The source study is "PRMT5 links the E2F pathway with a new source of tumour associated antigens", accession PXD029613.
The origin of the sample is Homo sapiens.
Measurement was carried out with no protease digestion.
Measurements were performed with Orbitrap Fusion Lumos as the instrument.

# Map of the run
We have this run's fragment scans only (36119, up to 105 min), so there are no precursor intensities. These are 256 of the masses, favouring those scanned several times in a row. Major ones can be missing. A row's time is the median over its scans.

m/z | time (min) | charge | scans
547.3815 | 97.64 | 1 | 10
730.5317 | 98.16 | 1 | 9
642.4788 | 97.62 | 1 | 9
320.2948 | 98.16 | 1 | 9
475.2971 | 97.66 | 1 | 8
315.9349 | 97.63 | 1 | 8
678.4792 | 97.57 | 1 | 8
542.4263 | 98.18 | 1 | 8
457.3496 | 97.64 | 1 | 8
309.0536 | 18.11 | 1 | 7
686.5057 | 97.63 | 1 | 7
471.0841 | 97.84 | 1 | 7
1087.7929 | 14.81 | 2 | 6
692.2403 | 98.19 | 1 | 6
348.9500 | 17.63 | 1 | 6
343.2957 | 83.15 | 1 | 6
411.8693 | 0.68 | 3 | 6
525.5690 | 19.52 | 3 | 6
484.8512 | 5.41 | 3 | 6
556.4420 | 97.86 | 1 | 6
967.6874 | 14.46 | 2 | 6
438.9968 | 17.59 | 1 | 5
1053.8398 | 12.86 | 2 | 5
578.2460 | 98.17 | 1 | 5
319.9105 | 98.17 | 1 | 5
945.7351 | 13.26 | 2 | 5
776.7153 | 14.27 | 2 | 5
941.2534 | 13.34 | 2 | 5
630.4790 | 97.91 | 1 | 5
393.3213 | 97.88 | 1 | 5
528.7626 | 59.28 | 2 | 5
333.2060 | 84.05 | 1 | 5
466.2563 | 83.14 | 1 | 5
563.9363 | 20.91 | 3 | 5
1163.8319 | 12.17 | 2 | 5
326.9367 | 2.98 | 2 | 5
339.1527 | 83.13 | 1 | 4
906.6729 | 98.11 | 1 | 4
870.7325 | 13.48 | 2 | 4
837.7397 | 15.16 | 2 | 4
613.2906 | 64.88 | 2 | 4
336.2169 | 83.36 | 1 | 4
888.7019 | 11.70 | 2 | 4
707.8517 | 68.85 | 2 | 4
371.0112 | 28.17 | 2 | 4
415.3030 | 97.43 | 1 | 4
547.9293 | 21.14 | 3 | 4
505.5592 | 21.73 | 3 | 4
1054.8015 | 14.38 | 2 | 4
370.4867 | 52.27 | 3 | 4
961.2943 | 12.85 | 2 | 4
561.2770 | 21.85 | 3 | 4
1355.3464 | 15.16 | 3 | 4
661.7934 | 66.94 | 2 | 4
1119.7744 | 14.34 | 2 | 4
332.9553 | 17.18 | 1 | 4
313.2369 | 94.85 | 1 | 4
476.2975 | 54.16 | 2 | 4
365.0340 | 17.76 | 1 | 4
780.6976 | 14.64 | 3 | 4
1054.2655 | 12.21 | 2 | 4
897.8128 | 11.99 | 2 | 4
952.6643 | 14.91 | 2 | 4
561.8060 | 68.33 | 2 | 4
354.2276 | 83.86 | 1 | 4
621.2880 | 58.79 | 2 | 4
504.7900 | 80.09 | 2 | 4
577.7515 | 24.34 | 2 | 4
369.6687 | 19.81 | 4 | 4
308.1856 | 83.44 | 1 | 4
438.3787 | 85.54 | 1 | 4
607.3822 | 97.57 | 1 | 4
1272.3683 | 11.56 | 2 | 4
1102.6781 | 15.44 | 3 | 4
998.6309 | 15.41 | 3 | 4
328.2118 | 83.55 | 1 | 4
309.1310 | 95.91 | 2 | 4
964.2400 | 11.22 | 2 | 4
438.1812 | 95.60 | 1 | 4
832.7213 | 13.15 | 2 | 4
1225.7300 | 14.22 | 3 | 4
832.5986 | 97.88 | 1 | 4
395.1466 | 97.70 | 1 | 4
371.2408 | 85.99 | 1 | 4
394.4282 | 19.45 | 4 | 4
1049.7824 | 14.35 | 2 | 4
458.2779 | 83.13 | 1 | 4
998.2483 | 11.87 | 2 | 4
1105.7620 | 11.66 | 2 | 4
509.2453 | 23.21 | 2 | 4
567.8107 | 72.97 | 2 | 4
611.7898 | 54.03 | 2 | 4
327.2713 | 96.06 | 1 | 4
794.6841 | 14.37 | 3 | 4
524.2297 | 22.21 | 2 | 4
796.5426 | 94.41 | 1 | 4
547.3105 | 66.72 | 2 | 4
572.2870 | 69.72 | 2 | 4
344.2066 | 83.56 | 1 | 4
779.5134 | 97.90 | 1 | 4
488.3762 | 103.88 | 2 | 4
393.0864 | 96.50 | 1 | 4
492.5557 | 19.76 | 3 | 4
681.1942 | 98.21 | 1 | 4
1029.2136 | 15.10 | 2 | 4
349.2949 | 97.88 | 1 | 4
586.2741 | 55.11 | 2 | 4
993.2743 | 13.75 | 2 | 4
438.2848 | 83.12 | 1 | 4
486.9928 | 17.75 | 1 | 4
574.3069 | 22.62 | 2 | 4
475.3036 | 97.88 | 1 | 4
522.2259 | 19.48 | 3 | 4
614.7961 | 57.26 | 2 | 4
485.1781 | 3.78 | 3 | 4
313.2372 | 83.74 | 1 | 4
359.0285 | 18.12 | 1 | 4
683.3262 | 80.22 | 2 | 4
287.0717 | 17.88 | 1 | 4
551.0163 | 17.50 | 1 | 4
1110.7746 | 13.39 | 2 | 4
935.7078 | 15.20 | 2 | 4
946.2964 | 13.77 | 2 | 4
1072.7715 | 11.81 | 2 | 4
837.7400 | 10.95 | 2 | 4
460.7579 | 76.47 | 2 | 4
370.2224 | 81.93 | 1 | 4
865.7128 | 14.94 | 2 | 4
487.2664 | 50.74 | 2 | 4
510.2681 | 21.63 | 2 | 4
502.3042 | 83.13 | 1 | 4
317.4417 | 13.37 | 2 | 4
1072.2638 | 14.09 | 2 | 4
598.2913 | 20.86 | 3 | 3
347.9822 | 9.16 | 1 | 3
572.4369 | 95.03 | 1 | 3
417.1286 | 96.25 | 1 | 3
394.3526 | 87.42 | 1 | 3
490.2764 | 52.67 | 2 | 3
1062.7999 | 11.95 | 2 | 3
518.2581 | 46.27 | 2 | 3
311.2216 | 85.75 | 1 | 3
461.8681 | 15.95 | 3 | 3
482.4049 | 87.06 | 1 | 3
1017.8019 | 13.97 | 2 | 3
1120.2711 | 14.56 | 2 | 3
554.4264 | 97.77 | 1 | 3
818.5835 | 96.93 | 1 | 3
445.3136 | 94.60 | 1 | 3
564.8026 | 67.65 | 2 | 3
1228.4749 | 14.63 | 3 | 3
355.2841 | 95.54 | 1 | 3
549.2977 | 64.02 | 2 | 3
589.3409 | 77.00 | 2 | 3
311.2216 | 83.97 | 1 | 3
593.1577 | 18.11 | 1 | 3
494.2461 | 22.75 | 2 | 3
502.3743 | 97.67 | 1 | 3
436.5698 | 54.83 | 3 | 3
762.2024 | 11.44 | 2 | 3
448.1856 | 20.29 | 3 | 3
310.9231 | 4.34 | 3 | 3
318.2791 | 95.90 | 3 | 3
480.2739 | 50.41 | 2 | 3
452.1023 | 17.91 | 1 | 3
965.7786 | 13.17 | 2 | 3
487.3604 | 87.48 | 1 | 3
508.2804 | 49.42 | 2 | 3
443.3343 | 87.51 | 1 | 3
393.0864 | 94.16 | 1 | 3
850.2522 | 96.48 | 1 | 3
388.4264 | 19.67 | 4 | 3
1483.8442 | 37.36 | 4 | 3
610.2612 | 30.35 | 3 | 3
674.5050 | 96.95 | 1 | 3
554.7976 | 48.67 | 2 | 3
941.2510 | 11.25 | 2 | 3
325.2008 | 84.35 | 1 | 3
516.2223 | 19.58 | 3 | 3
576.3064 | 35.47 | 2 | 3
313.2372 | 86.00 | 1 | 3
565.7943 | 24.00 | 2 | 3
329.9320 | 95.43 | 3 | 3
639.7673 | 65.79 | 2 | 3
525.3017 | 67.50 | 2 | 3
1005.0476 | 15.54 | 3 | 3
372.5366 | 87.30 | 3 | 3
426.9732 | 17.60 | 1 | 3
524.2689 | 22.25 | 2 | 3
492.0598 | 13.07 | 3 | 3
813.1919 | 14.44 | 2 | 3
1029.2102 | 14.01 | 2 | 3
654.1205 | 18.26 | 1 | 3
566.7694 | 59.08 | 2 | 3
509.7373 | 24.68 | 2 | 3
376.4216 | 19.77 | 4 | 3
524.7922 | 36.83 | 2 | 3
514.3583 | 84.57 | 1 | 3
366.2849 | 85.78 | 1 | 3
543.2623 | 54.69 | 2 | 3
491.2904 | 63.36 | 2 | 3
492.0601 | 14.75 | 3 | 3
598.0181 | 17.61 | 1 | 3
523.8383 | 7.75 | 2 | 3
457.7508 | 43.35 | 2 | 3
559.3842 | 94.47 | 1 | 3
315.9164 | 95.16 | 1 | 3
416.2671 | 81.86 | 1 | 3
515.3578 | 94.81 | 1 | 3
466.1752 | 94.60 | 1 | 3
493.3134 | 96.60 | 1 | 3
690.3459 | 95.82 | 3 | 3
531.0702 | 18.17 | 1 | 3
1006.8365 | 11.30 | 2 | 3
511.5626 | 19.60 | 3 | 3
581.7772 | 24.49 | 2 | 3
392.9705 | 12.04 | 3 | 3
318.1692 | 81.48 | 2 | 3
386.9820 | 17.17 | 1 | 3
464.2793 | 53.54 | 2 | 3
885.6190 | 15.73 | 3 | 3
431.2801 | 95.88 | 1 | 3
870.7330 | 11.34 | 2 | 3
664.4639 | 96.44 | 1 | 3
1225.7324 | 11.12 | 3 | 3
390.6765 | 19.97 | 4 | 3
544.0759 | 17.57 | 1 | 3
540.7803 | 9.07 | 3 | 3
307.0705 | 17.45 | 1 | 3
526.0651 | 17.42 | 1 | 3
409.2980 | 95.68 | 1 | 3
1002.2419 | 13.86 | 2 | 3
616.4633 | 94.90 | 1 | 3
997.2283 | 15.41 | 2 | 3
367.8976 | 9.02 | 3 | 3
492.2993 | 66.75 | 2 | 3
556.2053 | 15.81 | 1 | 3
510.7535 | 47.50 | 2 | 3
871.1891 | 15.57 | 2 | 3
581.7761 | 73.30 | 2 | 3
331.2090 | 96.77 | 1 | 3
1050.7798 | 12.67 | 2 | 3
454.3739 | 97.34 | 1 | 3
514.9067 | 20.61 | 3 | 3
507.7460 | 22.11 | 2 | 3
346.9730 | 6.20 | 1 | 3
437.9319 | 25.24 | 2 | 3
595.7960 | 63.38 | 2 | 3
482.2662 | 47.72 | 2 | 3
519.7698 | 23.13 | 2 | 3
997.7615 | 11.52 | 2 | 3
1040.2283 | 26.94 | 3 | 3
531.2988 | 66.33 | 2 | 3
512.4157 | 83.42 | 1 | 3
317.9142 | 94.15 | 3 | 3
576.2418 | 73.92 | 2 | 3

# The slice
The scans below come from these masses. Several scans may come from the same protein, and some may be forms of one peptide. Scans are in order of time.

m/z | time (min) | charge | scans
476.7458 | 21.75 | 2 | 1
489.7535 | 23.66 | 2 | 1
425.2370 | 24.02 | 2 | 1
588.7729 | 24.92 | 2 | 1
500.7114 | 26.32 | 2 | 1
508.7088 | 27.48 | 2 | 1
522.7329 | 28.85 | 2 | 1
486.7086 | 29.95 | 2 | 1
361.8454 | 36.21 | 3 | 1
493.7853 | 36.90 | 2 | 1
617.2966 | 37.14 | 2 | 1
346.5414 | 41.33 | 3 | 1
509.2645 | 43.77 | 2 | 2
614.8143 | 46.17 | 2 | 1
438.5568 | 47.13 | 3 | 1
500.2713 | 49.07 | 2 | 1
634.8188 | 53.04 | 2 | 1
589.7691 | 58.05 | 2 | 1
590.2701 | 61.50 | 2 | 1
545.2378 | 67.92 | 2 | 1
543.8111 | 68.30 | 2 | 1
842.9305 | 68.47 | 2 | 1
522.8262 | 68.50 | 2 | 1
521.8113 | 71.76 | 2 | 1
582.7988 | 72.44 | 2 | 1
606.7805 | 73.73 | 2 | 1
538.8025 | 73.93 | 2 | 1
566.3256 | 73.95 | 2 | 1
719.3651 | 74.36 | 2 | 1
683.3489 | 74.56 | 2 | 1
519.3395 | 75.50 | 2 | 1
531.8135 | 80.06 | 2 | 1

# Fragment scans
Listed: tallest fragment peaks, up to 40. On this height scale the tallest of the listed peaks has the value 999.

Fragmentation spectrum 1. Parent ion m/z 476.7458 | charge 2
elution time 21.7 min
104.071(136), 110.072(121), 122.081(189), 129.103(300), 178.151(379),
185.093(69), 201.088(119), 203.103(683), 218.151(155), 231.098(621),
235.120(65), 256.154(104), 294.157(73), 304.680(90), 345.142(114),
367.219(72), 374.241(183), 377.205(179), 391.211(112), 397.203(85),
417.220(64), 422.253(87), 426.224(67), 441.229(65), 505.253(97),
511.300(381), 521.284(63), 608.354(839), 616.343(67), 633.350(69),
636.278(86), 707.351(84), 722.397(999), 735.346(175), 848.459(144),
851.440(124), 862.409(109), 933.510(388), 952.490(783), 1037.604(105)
Peaks accounted for:
m/z 110.072: Imm-H
m/z 203.103: a2
m/z 218.151: y2
m/z 231.098: b2
m/z 235.120: int. PH
m/z 256.154: y5++
m/z 294.157: int. HGV
m/z 304.680: y6++
m/z 345.142: b3
m/z 374.241: y4
m/z 391.211: int. PHGV
m/z 417.220: y8-H2O++
m/z 422.253: int. HGVK
m/z 426.224: y8++
m/z 511.300: y5
m/z 608.354: y6
m/z 636.278: b6
m/z 707.351: a7
m/z 722.397: y7
m/z 735.346: b7
m/z 851.440: y8
m/z 952.490: precursor
Leading candidate: TENPHGVKA
Conf.: 99%
Source protein: Prolyl 3-hydroxylase 1 (P3H1, Q32P28)

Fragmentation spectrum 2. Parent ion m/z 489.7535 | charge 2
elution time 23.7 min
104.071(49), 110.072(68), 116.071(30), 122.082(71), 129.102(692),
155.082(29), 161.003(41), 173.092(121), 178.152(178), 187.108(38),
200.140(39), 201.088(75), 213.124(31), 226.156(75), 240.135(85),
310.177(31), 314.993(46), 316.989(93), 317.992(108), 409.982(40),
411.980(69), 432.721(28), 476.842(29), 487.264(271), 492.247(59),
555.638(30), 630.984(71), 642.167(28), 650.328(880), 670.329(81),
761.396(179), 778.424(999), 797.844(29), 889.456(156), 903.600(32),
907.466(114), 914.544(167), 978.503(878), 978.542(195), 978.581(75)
Peaks accounted for:
m/z 173.092: a2
m/z 187.108: y2
m/z 201.088: b2
m/z 487.264: y5
m/z 492.247: b4
m/z 650.328: y6
m/z 761.396: y7-NH3
m/z 778.424: y7
m/z 889.456: b8
m/z 907.466: y8
m/z 978.503: precursor
Leading candidate: AEKYGRSPA
Conf.: 99%
Source protein: Aldo-keto reductase family 1 member A1 (AKR1A1, P14550)

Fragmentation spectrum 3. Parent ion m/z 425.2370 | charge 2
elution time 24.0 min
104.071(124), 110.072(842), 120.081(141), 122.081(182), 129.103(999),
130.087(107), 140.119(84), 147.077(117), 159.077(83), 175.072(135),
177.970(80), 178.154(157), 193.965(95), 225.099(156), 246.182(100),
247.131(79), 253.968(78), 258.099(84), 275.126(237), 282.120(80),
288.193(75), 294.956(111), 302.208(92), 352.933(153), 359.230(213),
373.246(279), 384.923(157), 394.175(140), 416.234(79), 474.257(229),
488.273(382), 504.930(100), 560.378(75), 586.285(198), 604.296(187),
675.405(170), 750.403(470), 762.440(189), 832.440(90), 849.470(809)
Peaks accounted for:
m/z 147.077: a2
m/z 175.072: b2
m/z 246.182: y2
m/z 416.234: precursor-H2O++
m/z 560.378: y5
m/z 586.285: b6-H2O
m/z 604.296: b6
m/z 675.405: y6
m/z 762.440: y7
m/z 849.470: precursor
Leading candidate: SSDKSVKV
Conf.: 75%
Alternatives: SSKDSVVK (25%)
Source protein: Superkiller complex protein 8 (SKIC8, Q9GZS3), if the peptide is right

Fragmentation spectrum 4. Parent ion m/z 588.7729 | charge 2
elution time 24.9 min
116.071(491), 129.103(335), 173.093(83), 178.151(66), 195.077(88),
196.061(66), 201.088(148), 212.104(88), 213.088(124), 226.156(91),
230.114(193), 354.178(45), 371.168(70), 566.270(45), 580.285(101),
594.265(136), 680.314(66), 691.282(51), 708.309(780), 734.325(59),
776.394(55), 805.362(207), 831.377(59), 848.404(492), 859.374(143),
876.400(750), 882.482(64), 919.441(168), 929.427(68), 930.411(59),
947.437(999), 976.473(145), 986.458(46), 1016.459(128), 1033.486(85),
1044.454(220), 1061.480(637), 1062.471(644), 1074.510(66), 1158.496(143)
Peaks accounted for:
m/z 116.071: y1
m/z 173.093: a2
m/z 201.088: b2
m/z 212.104: y2-H2O
m/z 213.088: y2-NH3
m/z 230.114: y2
m/z 354.178: y4-H2O
m/z 566.270: a5
m/z 594.265: b5
m/z 680.314: a6
m/z 691.282: b6-NH3
m/z 708.309: b6
m/z 805.362: b7
m/z 831.377: y8-NH3
m/z 848.404: y8
m/z 859.374: b8-NH3
m/z 876.400: b8
m/z 919.441: a9
m/z 929.427: b9-H2O
m/z 930.411: b9-NH3
m/z 947.437: b9
m/z 976.473: y9
m/z 1033.486: a10
m/z 1044.454: b10-NH3
m/z 1061.480: b10
Leading candidate: AEQQHNPAANP
Conf.: 99%
Source protein: CCR4-NOT transcription complex subunit 1 (CNOT1, A5YKK6)

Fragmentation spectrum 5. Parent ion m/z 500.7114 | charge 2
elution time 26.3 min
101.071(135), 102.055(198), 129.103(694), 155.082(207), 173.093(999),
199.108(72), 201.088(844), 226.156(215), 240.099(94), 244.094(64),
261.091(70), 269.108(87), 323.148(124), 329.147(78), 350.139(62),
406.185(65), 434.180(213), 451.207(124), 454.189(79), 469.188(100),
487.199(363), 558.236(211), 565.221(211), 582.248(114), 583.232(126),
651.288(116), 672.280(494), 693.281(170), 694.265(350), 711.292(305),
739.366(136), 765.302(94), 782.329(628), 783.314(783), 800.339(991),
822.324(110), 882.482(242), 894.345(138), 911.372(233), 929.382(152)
Peaks accounted for:
m/z 101.071: Imm-Q
m/z 102.055: Imm-E
m/z 173.093: a2
m/z 201.088: b2
m/z 261.091: int. ME
m/z 269.108: int. HM
m/z 323.148: int. NAH
m/z 329.147: b3
m/z 350.139: y3
m/z 451.207: int. QNAH
m/z 454.189: int. NAHM
m/z 469.188: y4-H2O
m/z 487.199: y4
m/z 558.236: y5
m/z 651.288: b6
m/z 672.280: y6
m/z 765.302: b7-NH3
m/z 782.329: b7
m/z 783.314: y7-NH3
m/z 800.339: y7
m/z 894.345: b8-NH3
m/z 911.372: b8
m/z 929.382: y8
Leading candidate: AEQNAHMEA
Conf.: 99%
Source protein: Putative ribosome-binding factor A, mitochondrial (RBFA, Q8N0V3)

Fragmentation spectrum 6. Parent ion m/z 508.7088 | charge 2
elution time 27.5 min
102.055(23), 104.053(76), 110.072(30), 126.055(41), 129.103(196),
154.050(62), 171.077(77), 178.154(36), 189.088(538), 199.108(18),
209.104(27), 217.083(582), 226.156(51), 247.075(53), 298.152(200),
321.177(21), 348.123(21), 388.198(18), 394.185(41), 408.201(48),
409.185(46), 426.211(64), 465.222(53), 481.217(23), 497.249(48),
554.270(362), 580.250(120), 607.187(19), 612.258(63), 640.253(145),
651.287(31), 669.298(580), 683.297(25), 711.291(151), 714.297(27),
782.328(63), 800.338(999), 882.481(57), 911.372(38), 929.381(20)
Peaks accounted for:
m/z 102.055: Imm-E
m/z 104.053: Imm-M
m/z 110.072: Imm-H
m/z 189.088: a2
m/z 209.104: int. HA
m/z 217.083: b2
m/z 247.075: int. MD
m/z 298.152: y3
m/z 348.123: b3
m/z 394.185: int. GAQH
m/z 408.201: y4-H2O
m/z 409.185: y4-NH3
m/z 426.211: y4
m/z 497.249: y5
m/z 554.270: y6
m/z 651.287: y7-H2O
m/z 669.298: y7
m/z 782.328: y8-H2O
m/z 800.338: y8
m/z 911.372: y9-H2O
m/z 929.381: y9
Leading candidate: SEMDGAQHAA
Conf.: 99%
Source protein: NFX1-type zinc finger-containing protein 1 (ZNFX1, Q9P2E3)

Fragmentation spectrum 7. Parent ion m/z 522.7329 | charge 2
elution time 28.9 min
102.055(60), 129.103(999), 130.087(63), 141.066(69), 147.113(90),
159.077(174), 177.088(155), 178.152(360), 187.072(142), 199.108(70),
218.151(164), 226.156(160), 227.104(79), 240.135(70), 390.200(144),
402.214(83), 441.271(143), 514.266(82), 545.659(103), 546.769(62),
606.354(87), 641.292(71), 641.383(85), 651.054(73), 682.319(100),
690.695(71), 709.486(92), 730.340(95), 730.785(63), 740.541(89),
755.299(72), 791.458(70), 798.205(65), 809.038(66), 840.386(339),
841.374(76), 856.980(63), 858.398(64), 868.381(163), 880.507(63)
Peaks accounted for:
m/z 102.055: Imm-E
m/z 159.077: a2
m/z 177.088: y2
m/z 187.072: b2
m/z 514.266: y5
m/z 730.340: y7
m/z 755.299: b7
m/z 840.386: y8-H2O
m/z 841.374: y8-NH3
m/z 858.398: y8
m/z 868.381: b8
Leading candidate: GEQESHSLSA
Conf.: 99%
Source protein: Polycomb protein SUZ12 (SUZ12, Q15022)

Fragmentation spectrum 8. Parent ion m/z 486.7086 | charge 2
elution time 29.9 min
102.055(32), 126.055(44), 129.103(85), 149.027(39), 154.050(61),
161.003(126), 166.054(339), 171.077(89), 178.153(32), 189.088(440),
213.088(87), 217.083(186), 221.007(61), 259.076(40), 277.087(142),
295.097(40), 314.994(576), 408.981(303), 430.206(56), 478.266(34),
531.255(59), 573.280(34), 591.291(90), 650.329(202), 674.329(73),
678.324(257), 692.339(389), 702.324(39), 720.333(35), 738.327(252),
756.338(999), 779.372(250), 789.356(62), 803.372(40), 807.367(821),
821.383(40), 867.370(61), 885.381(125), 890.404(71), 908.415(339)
Peaks accounted for:
m/z 102.055: Imm-E
m/z 166.054: y1
m/z 189.088: a2
m/z 217.083: b2
m/z 277.087: y2-H2O
m/z 295.097: y2
m/z 430.206: b4
m/z 531.255: b5
m/z 650.329: a6
m/z 678.324: b6
m/z 692.339: y6-CH4SO
m/z 738.327: y6-H2O
m/z 756.338: y6
m/z 779.372: a7
m/z 789.356: b7-H2O
m/z 807.367: b7
m/z 821.383: y7-CH4SO
m/z 867.370: y7-H2O
m/z 885.381: y7
Leading candidate: SEGRTFEM(ox)
Conf.: 99%
Source protein: Filamin-B (FLNB, O75369)

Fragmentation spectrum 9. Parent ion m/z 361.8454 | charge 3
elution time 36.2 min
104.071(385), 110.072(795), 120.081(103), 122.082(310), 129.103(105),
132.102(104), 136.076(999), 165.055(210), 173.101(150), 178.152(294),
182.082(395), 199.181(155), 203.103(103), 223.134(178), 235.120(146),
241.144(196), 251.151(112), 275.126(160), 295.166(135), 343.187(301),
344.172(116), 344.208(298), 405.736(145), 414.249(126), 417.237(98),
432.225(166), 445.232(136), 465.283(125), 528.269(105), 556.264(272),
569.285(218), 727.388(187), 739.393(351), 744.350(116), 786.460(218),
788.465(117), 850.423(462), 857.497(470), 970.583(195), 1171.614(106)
Peaks accounted for:
m/z 110.072: Imm-H
m/z 136.076: Imm-Y
m/z 182.082: y1
m/z 295.166: y2
m/z 432.225: y3
m/z 445.232: int. GLHH
m/z 569.285: y4
m/z 739.393: y6
m/z 850.423: y7-H2O
Leading candidate: NTEGLHHLY
Conf.: 99%
Source protein: Serine/threonine-protein phosphatase 4 regulatory subunit 3B (PPP4R3B, Q5MIZ7) (or a close relative)

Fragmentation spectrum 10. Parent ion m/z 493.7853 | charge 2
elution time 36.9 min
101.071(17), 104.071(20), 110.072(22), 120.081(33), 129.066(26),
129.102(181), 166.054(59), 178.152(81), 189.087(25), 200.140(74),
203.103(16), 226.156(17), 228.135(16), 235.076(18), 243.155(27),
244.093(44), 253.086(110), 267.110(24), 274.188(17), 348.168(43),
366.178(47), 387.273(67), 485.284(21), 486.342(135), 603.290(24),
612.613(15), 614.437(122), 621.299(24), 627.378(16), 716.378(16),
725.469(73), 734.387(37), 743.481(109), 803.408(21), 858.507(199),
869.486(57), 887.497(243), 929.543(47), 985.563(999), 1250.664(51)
Peaks accounted for:
m/z 101.071: a2
m/z 129.066: b2
m/z 244.093: b3
m/z 274.188: y2
m/z 387.273: y3
m/z 486.342: y4
m/z 614.437: y5
m/z 725.469: y6-H2O
m/z 743.481: y6
m/z 858.507: y7
m/z 869.486: b8
m/z 929.543: y8
Leading candidate: GADEKVLRV
Conf.: 99%
Source protein: Elongator complex protein 2 (ELP2, Q6IA86)

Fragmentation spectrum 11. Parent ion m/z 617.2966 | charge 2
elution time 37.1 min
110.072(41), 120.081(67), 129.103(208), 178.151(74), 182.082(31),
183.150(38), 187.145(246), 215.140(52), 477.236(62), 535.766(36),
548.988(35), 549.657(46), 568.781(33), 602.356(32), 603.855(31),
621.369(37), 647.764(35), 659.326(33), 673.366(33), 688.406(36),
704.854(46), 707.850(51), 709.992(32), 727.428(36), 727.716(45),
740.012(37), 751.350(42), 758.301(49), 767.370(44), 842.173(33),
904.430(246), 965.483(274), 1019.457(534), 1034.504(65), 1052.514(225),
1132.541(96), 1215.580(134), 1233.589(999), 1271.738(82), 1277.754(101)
Peaks accounted for:
m/z 110.072: Imm-H
m/z 182.082: y1
m/z 187.145: a2
m/z 215.140: b2
m/z 767.370: y6
m/z 904.430: y7
m/z 965.483: b8
m/z 1019.457: y8
m/z 1034.504: b9-H2O
m/z 1052.514: b9
m/z 1132.541: y9
m/z 1233.589: precursor
Leading candidate: TLDHRLNDSY
Conf.: 99%
Source protein: Calcium-dependent secretion activator 2 (CADPS2, Q86UW7) (or a close relative)

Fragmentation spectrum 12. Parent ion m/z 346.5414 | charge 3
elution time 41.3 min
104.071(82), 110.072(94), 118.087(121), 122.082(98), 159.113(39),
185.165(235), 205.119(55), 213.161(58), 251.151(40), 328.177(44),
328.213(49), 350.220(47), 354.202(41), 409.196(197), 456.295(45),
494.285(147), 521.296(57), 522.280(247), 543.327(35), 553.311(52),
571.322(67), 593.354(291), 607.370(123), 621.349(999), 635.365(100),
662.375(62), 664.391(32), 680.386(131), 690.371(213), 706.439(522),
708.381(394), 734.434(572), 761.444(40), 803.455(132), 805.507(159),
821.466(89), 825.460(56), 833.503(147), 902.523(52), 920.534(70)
Peaks accounted for:
m/z 110.072: Imm-H
m/z 118.087: y1
m/z 185.165: a2
m/z 205.119: y2
m/z 213.161: b2
m/z 251.151: int. LH
m/z 350.220: b3
m/z 409.196: int. HDR
m/z 456.295: int. RIVS
m/z 522.280: int. LHDR
m/z 593.354: a5
m/z 621.349: b5
m/z 706.439: a6
m/z 734.434: b6
m/z 805.507: a7
m/z 825.460: y7
m/z 833.503: b7
m/z 902.523: b8-H2O
m/z 920.534: b8
Leading candidate: VLHDRIVSV
Conf.: 99%
Source protein: Mediator of RNA polymerase II transcription subunit 23 (MED23, Q9ULK4)

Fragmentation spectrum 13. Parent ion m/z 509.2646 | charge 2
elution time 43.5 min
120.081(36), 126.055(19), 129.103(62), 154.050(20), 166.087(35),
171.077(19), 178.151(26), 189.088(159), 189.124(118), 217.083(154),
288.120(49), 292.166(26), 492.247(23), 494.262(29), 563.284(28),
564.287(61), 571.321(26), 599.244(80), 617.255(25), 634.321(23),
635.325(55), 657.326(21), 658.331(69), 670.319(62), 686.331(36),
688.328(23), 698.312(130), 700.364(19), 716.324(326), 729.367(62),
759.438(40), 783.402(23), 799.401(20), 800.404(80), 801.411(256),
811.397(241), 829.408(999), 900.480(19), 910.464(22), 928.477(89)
Peaks accounted for:
m/z 189.124: y2
m/z 599.244: b5-H2O
m/z 617.255: b5
m/z 688.328: a6
m/z 698.312: b6-H2O
m/z 716.324: b6
m/z 759.438: y7
m/z 801.411: a7
m/z 811.397: b7-H2O
m/z 829.408: b7
m/z 900.480: a8
m/z 910.464: b8-H2O
m/z 928.477: b8
Leading candidate: EESRDVLVA
Conf.: 99%
Source protein: Calcium-dependent secretion activator 2 (CADPS2, Q86UW7)
Probable co-eluting peptide: SEAAYKEAF/2 at m/z 508.24, with y1 166.087, b2 217.083, b3 288.120, y4 494.262, y5 657.326, y7 799.401

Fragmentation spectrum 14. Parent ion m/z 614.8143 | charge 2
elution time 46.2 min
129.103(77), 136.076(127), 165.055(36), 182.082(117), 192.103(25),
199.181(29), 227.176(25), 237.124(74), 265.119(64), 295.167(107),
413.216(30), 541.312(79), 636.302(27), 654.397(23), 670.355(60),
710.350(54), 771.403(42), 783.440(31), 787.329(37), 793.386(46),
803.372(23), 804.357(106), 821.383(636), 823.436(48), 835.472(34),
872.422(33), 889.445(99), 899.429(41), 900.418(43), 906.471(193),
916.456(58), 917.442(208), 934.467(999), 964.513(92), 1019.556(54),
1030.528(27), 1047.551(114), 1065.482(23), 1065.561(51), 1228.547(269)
Peaks accounted for:
m/z 136.076: Imm-Y
m/z 182.082: y1
m/z 199.181: int. LI-CO
m/z 227.176: int. LI
m/z 237.124: a2
m/z 265.119: b2
m/z 295.167: y2
m/z 413.216: int. NGQL
m/z 636.302: b5
m/z 793.386: a7
m/z 803.372: b7-H2O
m/z 804.357: b7-NH3
m/z 821.383: b7
m/z 835.472: y7
m/z 906.471: a8
m/z 916.456: b8-H2O
m/z 917.442: b8-NH3
m/z 934.467: b8
m/z 964.513: y8
m/z 1019.556: a9
m/z 1030.528: b9-NH3
m/z 1047.551: b9
m/z 1065.561: y9
Leading candidate: YTEKNGQLIY
Conf.: 99%
Source protein: Presenilin-2 (PSEN2, P49810)

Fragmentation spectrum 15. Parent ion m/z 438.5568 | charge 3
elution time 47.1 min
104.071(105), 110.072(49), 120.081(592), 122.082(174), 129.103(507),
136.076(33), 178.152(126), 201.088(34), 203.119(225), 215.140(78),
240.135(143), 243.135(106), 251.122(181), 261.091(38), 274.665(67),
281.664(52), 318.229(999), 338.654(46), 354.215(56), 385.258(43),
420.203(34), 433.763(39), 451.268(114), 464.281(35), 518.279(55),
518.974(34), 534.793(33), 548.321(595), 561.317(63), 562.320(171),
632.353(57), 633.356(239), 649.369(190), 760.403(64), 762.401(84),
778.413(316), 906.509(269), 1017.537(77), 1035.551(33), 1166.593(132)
Peaks accounted for:
m/z 120.081: Imm-F
m/z 136.076: Imm-Y
m/z 251.122: a2
m/z 261.091: int. ME
m/z 274.665: y4++
m/z 451.268: y3
m/z 518.279: y8++
m/z 548.321: y4
m/z 649.369: y5
m/z 760.403: y6-H2O
m/z 778.413: y6
m/z 906.509: y7
m/z 1017.537: y8-H2O
m/z 1035.551: y8
m/z 1166.593: y9
Leading candidate: FMEKETPLRY
Conf.: 99%
Source protein: Protein C-mannosyl-transferase DPY19L1 (DPY19L1, Q2PZI1)

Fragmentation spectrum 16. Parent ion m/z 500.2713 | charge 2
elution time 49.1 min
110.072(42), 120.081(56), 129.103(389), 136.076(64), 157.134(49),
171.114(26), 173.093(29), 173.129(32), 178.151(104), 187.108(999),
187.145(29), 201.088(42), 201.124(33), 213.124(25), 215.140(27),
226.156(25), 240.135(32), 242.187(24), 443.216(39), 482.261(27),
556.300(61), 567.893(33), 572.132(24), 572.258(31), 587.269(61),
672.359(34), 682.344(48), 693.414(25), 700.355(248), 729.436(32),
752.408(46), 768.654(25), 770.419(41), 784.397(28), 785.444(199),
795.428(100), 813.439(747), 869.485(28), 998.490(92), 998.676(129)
Peaks accounted for:
m/z 173.093: int. EA-CO
m/z 187.108: y2
m/z 201.088: int. EA
m/z 240.135: b2-H2O
m/z 443.216: int. AEEL
m/z 587.269: b5
m/z 672.359: a6
m/z 682.344: b6-H2O
m/z 700.355: b6
m/z 785.444: a7
m/z 795.428: b7-H2O
m/z 813.439: b7
Leading candidate: KEAEELLPA
Conf.: 90%
Source protein: Separin (ESPL1, Q14674)

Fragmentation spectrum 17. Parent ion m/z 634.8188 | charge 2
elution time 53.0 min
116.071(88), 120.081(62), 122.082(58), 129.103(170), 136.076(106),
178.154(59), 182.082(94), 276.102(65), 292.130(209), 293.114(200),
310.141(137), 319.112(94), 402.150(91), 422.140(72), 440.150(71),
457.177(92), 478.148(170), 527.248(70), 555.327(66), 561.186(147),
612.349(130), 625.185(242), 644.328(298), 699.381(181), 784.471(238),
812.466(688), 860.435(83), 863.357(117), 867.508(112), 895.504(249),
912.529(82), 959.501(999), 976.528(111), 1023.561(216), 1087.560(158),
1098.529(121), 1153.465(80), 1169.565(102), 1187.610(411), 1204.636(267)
Peaks accounted for:
m/z 136.076: Imm-Y
m/z 182.082: y1
m/z 276.102: int. M(ox)Q
m/z 292.130: y2-H2O
m/z 293.114: y2-NH3
m/z 310.141: y2
m/z 440.150: y3-NH3
m/z 457.177: y3
m/z 555.327: b5
m/z 612.349: b6
m/z 699.381: b7
m/z 784.471: a8
m/z 812.466: b8
m/z 895.504: b9-CH4SO
m/z 959.501: b9
m/z 1023.561: b10-CH4SO
m/z 1087.560: b10
m/z 1098.529: y9
m/z 1169.565: y10
Leading candidate: VADRLGSLM(ox)QY
Conf.: 99%
Source protein: Tetratricopeptide repeat protein 13 (TTC13, Q8NBP0)

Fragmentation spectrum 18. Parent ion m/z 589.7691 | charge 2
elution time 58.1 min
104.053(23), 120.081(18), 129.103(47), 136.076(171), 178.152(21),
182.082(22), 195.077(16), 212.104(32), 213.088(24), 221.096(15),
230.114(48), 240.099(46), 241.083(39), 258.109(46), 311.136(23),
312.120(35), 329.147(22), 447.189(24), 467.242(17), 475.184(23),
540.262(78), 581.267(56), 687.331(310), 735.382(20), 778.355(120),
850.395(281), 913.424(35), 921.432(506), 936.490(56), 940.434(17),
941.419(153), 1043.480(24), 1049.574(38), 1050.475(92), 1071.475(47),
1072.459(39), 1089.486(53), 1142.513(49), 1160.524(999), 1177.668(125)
Peaks accounted for:
m/z 104.053: Imm-M
m/z 120.081: Imm-F
m/z 136.076: Imm-Y
m/z 221.096: y2
m/z 230.114: a2
m/z 240.099: b2-H2O
m/z 241.083: b2-NH3
m/z 258.109: b2
m/z 311.136: b3-H2O
m/z 312.120: b3-NH3
m/z 329.147: b3
m/z 467.242: int. YFR
m/z 475.184: b4-NH3
m/z 540.262: y4
m/z 687.331: y5
m/z 778.355: b6-NH3
m/z 850.395: y6
m/z 921.432: y7
m/z 940.434: b7-H2O
m/z 941.419: b7-NH3
m/z 1050.475: y8
m/z 1071.475: b8-H2O
m/z 1072.459: b8-NH3
m/z 1089.486: b8
Leading candidate: QEAYFRYMA
Conf.: 99%
Source protein: ATP-dependent RNA helicase DDX42 (DDX42, Q86XP3)

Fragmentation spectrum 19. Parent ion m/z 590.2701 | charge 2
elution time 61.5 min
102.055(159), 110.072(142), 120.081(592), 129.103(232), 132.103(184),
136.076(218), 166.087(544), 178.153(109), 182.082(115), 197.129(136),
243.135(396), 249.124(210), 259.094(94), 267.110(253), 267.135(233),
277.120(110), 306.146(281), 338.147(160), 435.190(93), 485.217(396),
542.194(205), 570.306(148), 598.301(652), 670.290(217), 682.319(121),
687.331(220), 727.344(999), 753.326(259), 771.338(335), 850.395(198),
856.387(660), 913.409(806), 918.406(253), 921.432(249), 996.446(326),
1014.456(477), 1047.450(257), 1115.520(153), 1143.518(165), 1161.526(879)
Peaks accounted for:
m/z 102.055: Imm-E
m/z 110.072: Imm-H
m/z 120.081: Imm-F
m/z 166.087: y1
m/z 243.135: int. IE
m/z 249.124: y2-H2O
m/z 259.094: int. EE
m/z 267.110: b2
m/z 267.135: y2
m/z 306.146: y3-H2O
m/z 338.147: b3
m/z 435.190: y4-H2O
m/z 485.217: b4
m/z 570.306: a5
m/z 598.301: b5
m/z 727.344: b6
m/z 856.387: b7
m/z 913.409: b8
m/z 996.446: b9-H2O
m/z 1014.456: b9
Leading candidate: HEAFIEEGTF
Conf.: 99%
Source protein: S-adenosylmethionine synthase isoform type-2 (MAT2A, P31153)

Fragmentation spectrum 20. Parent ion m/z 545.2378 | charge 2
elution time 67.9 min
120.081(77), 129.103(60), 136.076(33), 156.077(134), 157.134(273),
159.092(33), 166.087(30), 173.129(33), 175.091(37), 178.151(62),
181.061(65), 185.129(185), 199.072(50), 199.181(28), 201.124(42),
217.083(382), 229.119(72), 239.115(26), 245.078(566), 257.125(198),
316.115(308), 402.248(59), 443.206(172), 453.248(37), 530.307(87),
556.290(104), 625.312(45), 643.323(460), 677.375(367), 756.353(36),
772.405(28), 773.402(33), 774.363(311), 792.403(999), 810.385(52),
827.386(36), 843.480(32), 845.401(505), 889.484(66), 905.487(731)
Peaks accounted for:
m/z 156.077: y1
m/z 159.092: Imm-W
m/z 173.129: int. SL-CO
m/z 201.124: int. SL
m/z 217.083: a2
m/z 239.115: y2-H2O
m/z 245.078: b2
m/z 257.125: y2
m/z 316.115: b3
m/z 443.206: y3
m/z 556.290: y4
m/z 625.312: y5-H2O
m/z 643.323: y5
m/z 756.353: y6-H2O
m/z 774.363: y6
m/z 827.386: y7-H2O
m/z 845.401: y7
Leading candidate: DEAMSLWTH
Conf.: 99%
Source protein: Probable JmjC domain-containing histone demethylation protein 2C (JMJD1C, Q15652)

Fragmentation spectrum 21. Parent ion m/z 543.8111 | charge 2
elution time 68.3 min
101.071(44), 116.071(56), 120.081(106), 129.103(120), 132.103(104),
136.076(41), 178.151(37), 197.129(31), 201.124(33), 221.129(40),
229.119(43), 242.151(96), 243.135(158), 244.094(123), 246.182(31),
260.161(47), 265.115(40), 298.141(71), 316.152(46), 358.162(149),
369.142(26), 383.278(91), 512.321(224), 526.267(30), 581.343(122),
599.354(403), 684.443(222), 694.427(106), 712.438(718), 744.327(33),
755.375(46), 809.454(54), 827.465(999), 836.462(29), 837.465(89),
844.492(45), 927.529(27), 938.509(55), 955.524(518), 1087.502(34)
Peaks accounted for:
m/z 101.071: Imm-Q
m/z 132.103: y1
m/z 201.124: int. SL
m/z 229.119: int. LD
m/z 242.151: y2-H2O
m/z 243.135: y2-NH3
m/z 244.094: int. DQ
m/z 260.161: y2
m/z 298.141: int. SLD-H2O
m/z 316.152: int. SLD
m/z 358.162: y3-NH3
m/z 383.278: b3
m/z 512.321: b4
m/z 581.343: b5-H2O
m/z 599.354: b5
m/z 684.443: a6
m/z 694.427: b6-H2O
m/z 712.438: b6
m/z 809.454: b7-H2O
m/z 827.465: b7
m/z 927.529: a8
m/z 955.524: b8
Leading candidate: RLLESLDQL
Conf.: 99%
Source protein: BAG family molecular chaperone regulator 2 (BAG2, O95816)

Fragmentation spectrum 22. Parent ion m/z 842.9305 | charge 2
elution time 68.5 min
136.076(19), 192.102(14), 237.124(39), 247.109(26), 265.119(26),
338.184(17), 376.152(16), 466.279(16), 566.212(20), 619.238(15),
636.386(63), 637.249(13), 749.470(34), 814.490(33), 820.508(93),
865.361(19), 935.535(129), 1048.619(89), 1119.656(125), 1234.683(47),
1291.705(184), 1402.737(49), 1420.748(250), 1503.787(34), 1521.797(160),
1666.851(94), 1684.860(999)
Peaks accounted for:
m/z 136.076: Imm-Y
m/z 237.124: a2
m/z 247.109: b2-H2O
m/z 265.119: b2
m/z 338.184: y2
m/z 376.152: b3-H2O
m/z 466.279: y3
m/z 566.212: b5
m/z 619.238: b6-H2O
m/z 636.386: y5
m/z 637.249: b6
m/z 749.470: y6
m/z 820.508: y7
m/z 865.361: b8
m/z 935.535: y8
m/z 1048.619: y9
m/z 1119.656: y10
m/z 1234.683: y11
m/z 1291.705: y12
m/z 1402.737: y13-H2O
m/z 1420.748: y13
m/z 1503.787: b14
m/z 1521.797: y14
m/z 1684.860: precursor
Leading candidate: YTEGDALDALGLKRY
Conf.: 99%
Source protein: DNA-directed RNA polymerases I, II, and III subunit RPABC5 (POLR2L, P62875)

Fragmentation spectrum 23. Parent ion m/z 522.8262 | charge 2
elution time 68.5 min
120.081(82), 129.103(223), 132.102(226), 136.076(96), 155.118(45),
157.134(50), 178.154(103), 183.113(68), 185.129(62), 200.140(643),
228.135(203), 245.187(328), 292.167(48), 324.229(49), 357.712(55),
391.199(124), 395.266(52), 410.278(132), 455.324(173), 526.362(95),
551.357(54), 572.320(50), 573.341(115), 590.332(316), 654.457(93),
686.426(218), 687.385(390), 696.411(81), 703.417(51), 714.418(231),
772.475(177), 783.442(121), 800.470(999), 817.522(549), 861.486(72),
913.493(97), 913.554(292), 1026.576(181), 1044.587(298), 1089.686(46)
Peaks accounted for:
m/z 132.102: y1
m/z 136.076: Imm-Y
m/z 200.140: a2
m/z 228.135: b2
m/z 245.187: y2
m/z 292.167: int. YK
m/z 324.229: int. PIL
m/z 391.199: b3
m/z 395.266: int. APIL
m/z 410.278: int. KAPI
m/z 455.324: y4
m/z 526.362: y5
m/z 572.320: b5-H2O
m/z 590.332: b5
m/z 654.457: y6
m/z 687.385: b6
m/z 772.475: a7
m/z 783.442: b7-NH3
m/z 800.470: b7
m/z 817.522: y7
m/z 913.554: b8
Leading candidate: NLYKAPILL
Conf.: 99%
Source protein: Lysine-specific histone demethylase 1A (KDM1A, O60341)

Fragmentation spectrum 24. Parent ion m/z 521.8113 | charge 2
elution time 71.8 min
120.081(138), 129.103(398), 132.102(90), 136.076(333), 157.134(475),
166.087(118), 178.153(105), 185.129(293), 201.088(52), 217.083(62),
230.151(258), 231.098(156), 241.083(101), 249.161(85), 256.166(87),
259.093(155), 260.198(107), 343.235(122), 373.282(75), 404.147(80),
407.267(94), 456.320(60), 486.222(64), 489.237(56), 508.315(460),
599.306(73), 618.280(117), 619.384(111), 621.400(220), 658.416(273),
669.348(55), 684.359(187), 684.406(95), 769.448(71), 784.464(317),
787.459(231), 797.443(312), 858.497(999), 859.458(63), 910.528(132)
Peaks accounted for:
m/z 132.102: y1
m/z 157.134: a2
m/z 185.129: b2
m/z 256.166: b3
m/z 260.198: y2
m/z 373.282: y3
m/z 658.416: y6
m/z 769.448: y7-H2O
m/z 787.459: y7
m/z 858.497: y8
Leading candidate: ALAEGLDIKL
Conf.: 99%
Source protein: Lysine-specific histone demethylase 1A (KDM1A, O60341)

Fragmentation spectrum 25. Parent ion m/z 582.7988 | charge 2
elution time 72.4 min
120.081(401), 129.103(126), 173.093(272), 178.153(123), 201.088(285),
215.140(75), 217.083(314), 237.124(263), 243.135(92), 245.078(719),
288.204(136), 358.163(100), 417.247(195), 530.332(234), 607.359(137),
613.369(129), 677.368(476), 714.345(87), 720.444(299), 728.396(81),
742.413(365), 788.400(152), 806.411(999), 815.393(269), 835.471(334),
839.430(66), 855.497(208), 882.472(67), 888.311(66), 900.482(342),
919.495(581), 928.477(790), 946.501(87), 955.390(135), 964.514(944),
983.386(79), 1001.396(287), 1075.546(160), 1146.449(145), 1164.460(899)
Peaks accounted for:
m/z 120.081: Imm-F
m/z 173.093: a2
m/z 201.088: b2
m/z 237.124: y2
m/z 358.163: int. EDL
m/z 607.359: y5
m/z 714.345: b6
m/z 720.444: y6
m/z 815.393: b7
m/z 835.471: y7
m/z 900.482: a8
m/z 928.477: b8
m/z 946.501: y8-H2O
m/z 964.514: y8
m/z 1075.546: b9
Leading candidate: AEEDLRTLFA
Conf.: 99%
Source protein: Polypyrimidine tract-binding protein 2 (PTBP2, Q9UKA9)

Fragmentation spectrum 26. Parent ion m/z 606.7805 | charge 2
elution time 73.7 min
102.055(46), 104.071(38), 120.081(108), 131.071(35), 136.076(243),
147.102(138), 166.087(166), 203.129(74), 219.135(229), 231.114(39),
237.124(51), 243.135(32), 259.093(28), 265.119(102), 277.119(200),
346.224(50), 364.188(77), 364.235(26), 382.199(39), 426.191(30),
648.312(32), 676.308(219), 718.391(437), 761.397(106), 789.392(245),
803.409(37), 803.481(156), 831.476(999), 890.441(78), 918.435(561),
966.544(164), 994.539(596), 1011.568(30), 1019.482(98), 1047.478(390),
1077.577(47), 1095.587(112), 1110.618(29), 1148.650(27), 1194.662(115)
Peaks accounted for:
m/z 102.055: Imm-E
m/z 120.081: Imm-F
m/z 166.087: y1
m/z 277.119: y2-H2O
m/z 648.312: a5
m/z 676.308: b5
m/z 761.397: a6
m/z 789.392: b6
m/z 890.441: a7
m/z 918.435: b7
m/z 1019.482: a8
m/z 1047.478: b8
Leading candidate: DERFQLEEF
Conf.: 99%
Source protein: Cell adhesion molecule 4 (CADM4, Q8NFZ8)

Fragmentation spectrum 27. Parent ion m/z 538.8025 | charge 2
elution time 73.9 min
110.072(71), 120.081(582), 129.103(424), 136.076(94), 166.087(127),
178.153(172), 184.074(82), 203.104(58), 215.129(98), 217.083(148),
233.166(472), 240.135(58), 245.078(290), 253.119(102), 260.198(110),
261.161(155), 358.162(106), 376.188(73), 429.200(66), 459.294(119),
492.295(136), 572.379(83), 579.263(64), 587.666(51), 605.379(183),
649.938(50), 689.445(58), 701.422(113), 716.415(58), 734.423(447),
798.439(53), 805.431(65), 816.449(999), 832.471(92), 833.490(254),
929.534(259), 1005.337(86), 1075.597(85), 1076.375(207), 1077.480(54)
Peaks accounted for:
m/z 120.081: Imm-F
m/z 233.166: a2
m/z 260.198: y2
m/z 261.161: b2
m/z 358.162: int. LDE
m/z 376.188: b3
m/z 429.200: int. DELA
m/z 459.294: y4
m/z 572.379: y5
m/z 701.422: y6
m/z 798.439: y7-H2O
m/z 816.449: y7
m/z 929.534: y8
Leading candidate: FLDELAQKL
Conf.: 99%
Source protein: Thimet oligopeptidase (THOP1, P52888)
Probable co-eluting peptide: DEVELFRAV/2 at m/z 539.28, with b2 245.078, y4 492.295, y5 605.379, y6 734.423, y7 833.490

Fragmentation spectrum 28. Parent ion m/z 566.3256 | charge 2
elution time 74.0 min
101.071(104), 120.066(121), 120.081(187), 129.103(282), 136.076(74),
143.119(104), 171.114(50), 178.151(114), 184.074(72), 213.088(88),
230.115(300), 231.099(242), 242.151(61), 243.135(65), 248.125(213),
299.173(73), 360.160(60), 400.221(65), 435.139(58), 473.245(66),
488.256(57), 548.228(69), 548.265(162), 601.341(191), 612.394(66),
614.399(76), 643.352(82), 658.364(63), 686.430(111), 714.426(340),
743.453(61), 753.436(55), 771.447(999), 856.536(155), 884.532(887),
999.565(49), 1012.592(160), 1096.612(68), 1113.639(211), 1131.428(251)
Peaks accounted for:
m/z 101.071: Imm-Q
m/z 120.066: y1
m/z 143.119: int. IG-CO
m/z 171.114: int. IG
m/z 230.115: y2-H2O
m/z 231.099: y2-NH3
m/z 242.151: int. IQ
m/z 248.125: y2
m/z 299.173: int. GIQ
m/z 360.160: int. IMD
m/z 400.221: y4-H2O
m/z 473.245: int. IMDL
m/z 488.256: b4
m/z 601.341: b5
m/z 686.430: a6
m/z 714.426: b6
m/z 743.453: a7
m/z 753.436: b7-H2O
m/z 771.447: b7
m/z 856.536: a8
m/z 884.532: b8
m/z 1012.592: b9
Leading candidate: KIMDLIGIQT
Conf.: 99%
Source protein: Protein C-mannosyl-transferase DPY19L1 (DPY19L1, Q2PZI1)

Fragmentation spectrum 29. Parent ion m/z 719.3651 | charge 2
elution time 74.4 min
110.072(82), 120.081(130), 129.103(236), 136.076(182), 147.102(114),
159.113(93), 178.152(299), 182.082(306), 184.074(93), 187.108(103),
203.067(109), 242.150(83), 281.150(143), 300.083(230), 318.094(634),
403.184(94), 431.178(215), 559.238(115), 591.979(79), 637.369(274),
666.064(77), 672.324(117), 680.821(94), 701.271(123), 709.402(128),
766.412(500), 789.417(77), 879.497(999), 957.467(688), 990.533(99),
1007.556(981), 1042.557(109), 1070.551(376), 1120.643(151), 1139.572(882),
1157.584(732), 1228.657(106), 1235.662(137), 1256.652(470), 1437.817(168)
Peaks accounted for:
m/z 136.076: Imm-Y
m/z 159.113: int. SV-CO
m/z 182.082: y1
m/z 187.108: int. SV
m/z 203.067: b2
m/z 242.150: int. LQ
m/z 281.150: y2
m/z 300.083: b3-H2O
m/z 318.094: b3
m/z 403.184: a4
m/z 431.178: b4
m/z 559.238: b5
m/z 637.369: y5
m/z 672.324: b6
m/z 766.412: y6
m/z 879.497: y7
m/z 957.467: b8
m/z 990.533: y8-NH3
m/z 1007.556: y8
m/z 1042.557: a9
m/z 1070.551: b9
m/z 1120.643: y9
m/z 1139.572: b10-H2O
m/z 1157.584: b10
m/z 1228.657: a11
m/z 1235.662: y10
m/z 1256.652: b11
Leading candidate: DSDLQLERISVY
Conf.: 99%
Source protein: Tubulin beta-3 chain (TUBB3, Q13509)

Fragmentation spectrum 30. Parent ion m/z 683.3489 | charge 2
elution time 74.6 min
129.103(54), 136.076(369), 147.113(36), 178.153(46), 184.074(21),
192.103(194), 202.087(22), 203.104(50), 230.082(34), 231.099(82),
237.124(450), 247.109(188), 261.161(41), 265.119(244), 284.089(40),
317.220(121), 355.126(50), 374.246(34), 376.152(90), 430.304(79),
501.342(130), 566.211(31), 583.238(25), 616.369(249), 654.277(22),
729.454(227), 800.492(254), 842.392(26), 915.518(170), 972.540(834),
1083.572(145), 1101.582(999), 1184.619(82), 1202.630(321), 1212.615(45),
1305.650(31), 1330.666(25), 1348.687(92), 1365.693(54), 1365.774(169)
Against scan 22, the neutral mass is about 319.16 Da lighter. Shared peaks include scan 22's b2 and b5. Shifted by that mass: scan 22's y3 to 147.113 (y1 here), y5 to 317.220 (y3 here), y6 to 430.304 (y4 here), y7 to 501.342 (y5 here), y8 to 616.369 (y6 here).
Peaks accounted for:
m/z 129.103: y1-H2O
m/z 136.076: Imm-Y
m/z 147.113: y1
m/z 203.104: int. TE-CO
m/z 231.099: int. TE
m/z 237.124: a2
m/z 247.109: b2-H2O
m/z 265.119: b2
m/z 317.220: y3
m/z 376.152: b3-H2O
m/z 430.304: y4
m/z 501.342: y5
m/z 566.211: b5
m/z 616.369: y6
m/z 729.454: y7
m/z 800.492: y8
m/z 915.518: y9
m/z 972.540: y10
m/z 1083.572: y11-H2O
m/z 1101.582: y11
m/z 1184.619: y12-H2O
m/z 1202.630: y12
m/z 1365.693: precursor
Leading candidate: YTEGDALDALGLK
Conf.: 99%
Source protein: DNA-directed RNA polymerases I, II, and III subunit RPABC5 (POLR2L, P62875)

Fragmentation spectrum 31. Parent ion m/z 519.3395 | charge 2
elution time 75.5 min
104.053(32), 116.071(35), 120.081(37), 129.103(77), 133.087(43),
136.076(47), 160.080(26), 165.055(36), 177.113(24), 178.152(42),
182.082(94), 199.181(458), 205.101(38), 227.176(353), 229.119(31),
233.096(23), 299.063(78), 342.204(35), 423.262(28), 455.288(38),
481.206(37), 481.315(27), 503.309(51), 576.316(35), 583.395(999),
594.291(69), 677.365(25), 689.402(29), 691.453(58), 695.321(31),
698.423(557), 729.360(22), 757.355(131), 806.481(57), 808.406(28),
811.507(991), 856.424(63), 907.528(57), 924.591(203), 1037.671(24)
Peaks accounted for:
m/z 199.181: a2
m/z 227.176: b2
m/z 229.119: int. ID
m/z 342.204: int. LID
m/z 455.288: b4
m/z 583.395: y5
m/z 698.423: y6
m/z 811.507: y7
m/z 924.591: y8
m/z 1037.671: precursor
Leading candidate: ILIDPIRVV
Conf.: 99%
Source protein: ATP-dependent RNA helicase DDX42 (DDX42, Q86XP3)

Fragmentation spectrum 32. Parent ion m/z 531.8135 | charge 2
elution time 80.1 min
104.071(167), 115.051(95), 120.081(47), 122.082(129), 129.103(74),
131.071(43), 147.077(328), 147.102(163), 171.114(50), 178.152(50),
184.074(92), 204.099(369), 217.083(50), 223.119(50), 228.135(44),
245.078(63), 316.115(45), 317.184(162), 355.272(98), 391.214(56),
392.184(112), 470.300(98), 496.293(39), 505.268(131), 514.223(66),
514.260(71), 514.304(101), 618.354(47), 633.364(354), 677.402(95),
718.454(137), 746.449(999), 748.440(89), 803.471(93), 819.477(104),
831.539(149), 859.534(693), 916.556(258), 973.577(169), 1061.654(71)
Peaks accounted for:
m/z 115.051: int. GG
m/z 147.077: y2
m/z 171.114: int. LG
m/z 204.099: y3
m/z 228.135: int. LGG
m/z 317.184: y4
m/z 355.272: b3
m/z 392.184: int. IDY
m/z 470.300: b4
m/z 505.268: int. LIDY
m/z 633.364: b5
m/z 718.454: a6
m/z 746.449: b6
m/z 831.539: a7
m/z 859.534: b7
m/z 916.556: b8
m/z 973.577: b9
Leading candidate: KLIDYILGGA
Conf.: 99%
Source protein: Protein phosphatase 1 regulatory subunit 15B (PPP1R15B, Q5SWA1)

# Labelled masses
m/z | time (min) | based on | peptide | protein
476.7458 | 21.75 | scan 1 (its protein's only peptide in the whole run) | TENPHGVKA | P3H1 (rests on one peptide)
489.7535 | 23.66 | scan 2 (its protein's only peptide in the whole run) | AEKYGRSPA | AKR1A1 (rests on one peptide)
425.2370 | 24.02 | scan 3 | SSDKSVKV (uncertain) | SKIC8, if the peptide is right
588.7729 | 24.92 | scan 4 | AEQQHNPAANP | CNOT1
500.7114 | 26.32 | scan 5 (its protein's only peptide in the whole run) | AEQNAHMEA | RBFA (rests on one peptide)
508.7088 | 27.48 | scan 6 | SEMDGAQHAA | ZNFX1
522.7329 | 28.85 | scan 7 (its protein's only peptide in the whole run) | GEQESHSLSA | SUZ12 (rests on one peptide)
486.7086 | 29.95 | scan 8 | SEGRTFEM(ox) | FLNB
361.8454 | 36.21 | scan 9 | NTEGLHHLY | PPP4R3B (or a close relative)
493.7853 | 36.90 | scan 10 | GADEKVLRV | ELP2
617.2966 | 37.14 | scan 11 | TLDHRLNDSY | CADPS2 (or a close relative)
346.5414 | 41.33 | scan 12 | VLHDRIVSV | MED23
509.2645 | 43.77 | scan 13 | EESRDVLVA | CADPS2
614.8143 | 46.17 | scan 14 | YTEKNGQLIY | PSEN2
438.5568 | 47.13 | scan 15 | FMEKETPLRY | DPY19L1
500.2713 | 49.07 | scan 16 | KEAEELLPA | ESPL1
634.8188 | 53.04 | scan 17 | VADRLGSLM(ox)QY | TTC13
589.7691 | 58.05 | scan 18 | QEAYFRYMA | DDX42
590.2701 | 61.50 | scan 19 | HEAFIEEGTF | MAT2A
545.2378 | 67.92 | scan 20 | DEAMSLWTH | JMJD1C
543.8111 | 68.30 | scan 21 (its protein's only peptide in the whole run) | RLLESLDQL | BAG2 (rests on one peptide)
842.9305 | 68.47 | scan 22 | YTEGDALDALGLKRY | POLR2L
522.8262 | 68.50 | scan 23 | NLYKAPILL | KDM1A
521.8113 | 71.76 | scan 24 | ALAEGLDIKL | KDM1A
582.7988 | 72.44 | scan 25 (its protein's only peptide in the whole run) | AEEDLRTLFA | PTBP2 (rests on one peptide)
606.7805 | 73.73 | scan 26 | DERFQLEEF | CADM4
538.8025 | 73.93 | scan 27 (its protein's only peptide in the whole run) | FLDELAQKL | THOP1 (rests on one peptide)
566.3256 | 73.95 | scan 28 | KIMDLIGIQT | DPY19L1
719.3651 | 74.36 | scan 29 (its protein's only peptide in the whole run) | DSDLQLERISVY | TUBB3 (rests on one peptide)
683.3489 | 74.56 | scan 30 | YTEGDALDALGLK | POLR2L
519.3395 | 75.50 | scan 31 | ILIDPIRVV | DDX42
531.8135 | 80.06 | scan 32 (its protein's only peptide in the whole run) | KLIDYILGGA | PPP1R15B (rests on one peptide)

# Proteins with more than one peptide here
- Scans 11 and 13: 2 peptides of Calcium-dependent secretion activator 2 (CADPS2, Q86UW7). These scans cover residues 17-25 and 654-663 of its 1296 residues. 1 of the peptides could also come from a close relative.
- Scans 15 and 28: 2 peptides of Protein C-mannosyl-transferase DPY19L1 (DPY19L1, Q2PZI1). These scans cover residues 122-131 and 397-406 of its 675 residues.
- Scans 18 and 31: 2 peptides of ATP-dependent RNA helicase DDX42 (DDX42, Q86XP3). These scans cover residues 157-165 and 452-460 of its 938 residues.
- Scans 22 and 30: 2 peptides of DNA-directed RNA polymerases I, II, and III subunit RPABC5 (POLR2L, P62875). These scans cover residues 29-43 of its 67 residues.
- Scans 23 and 24: 2 peptides of Lysine-specific histone demethylase 1A (KDM1A, O60341). These scans cover residues 577-586 and 696-704 of its 852 residues.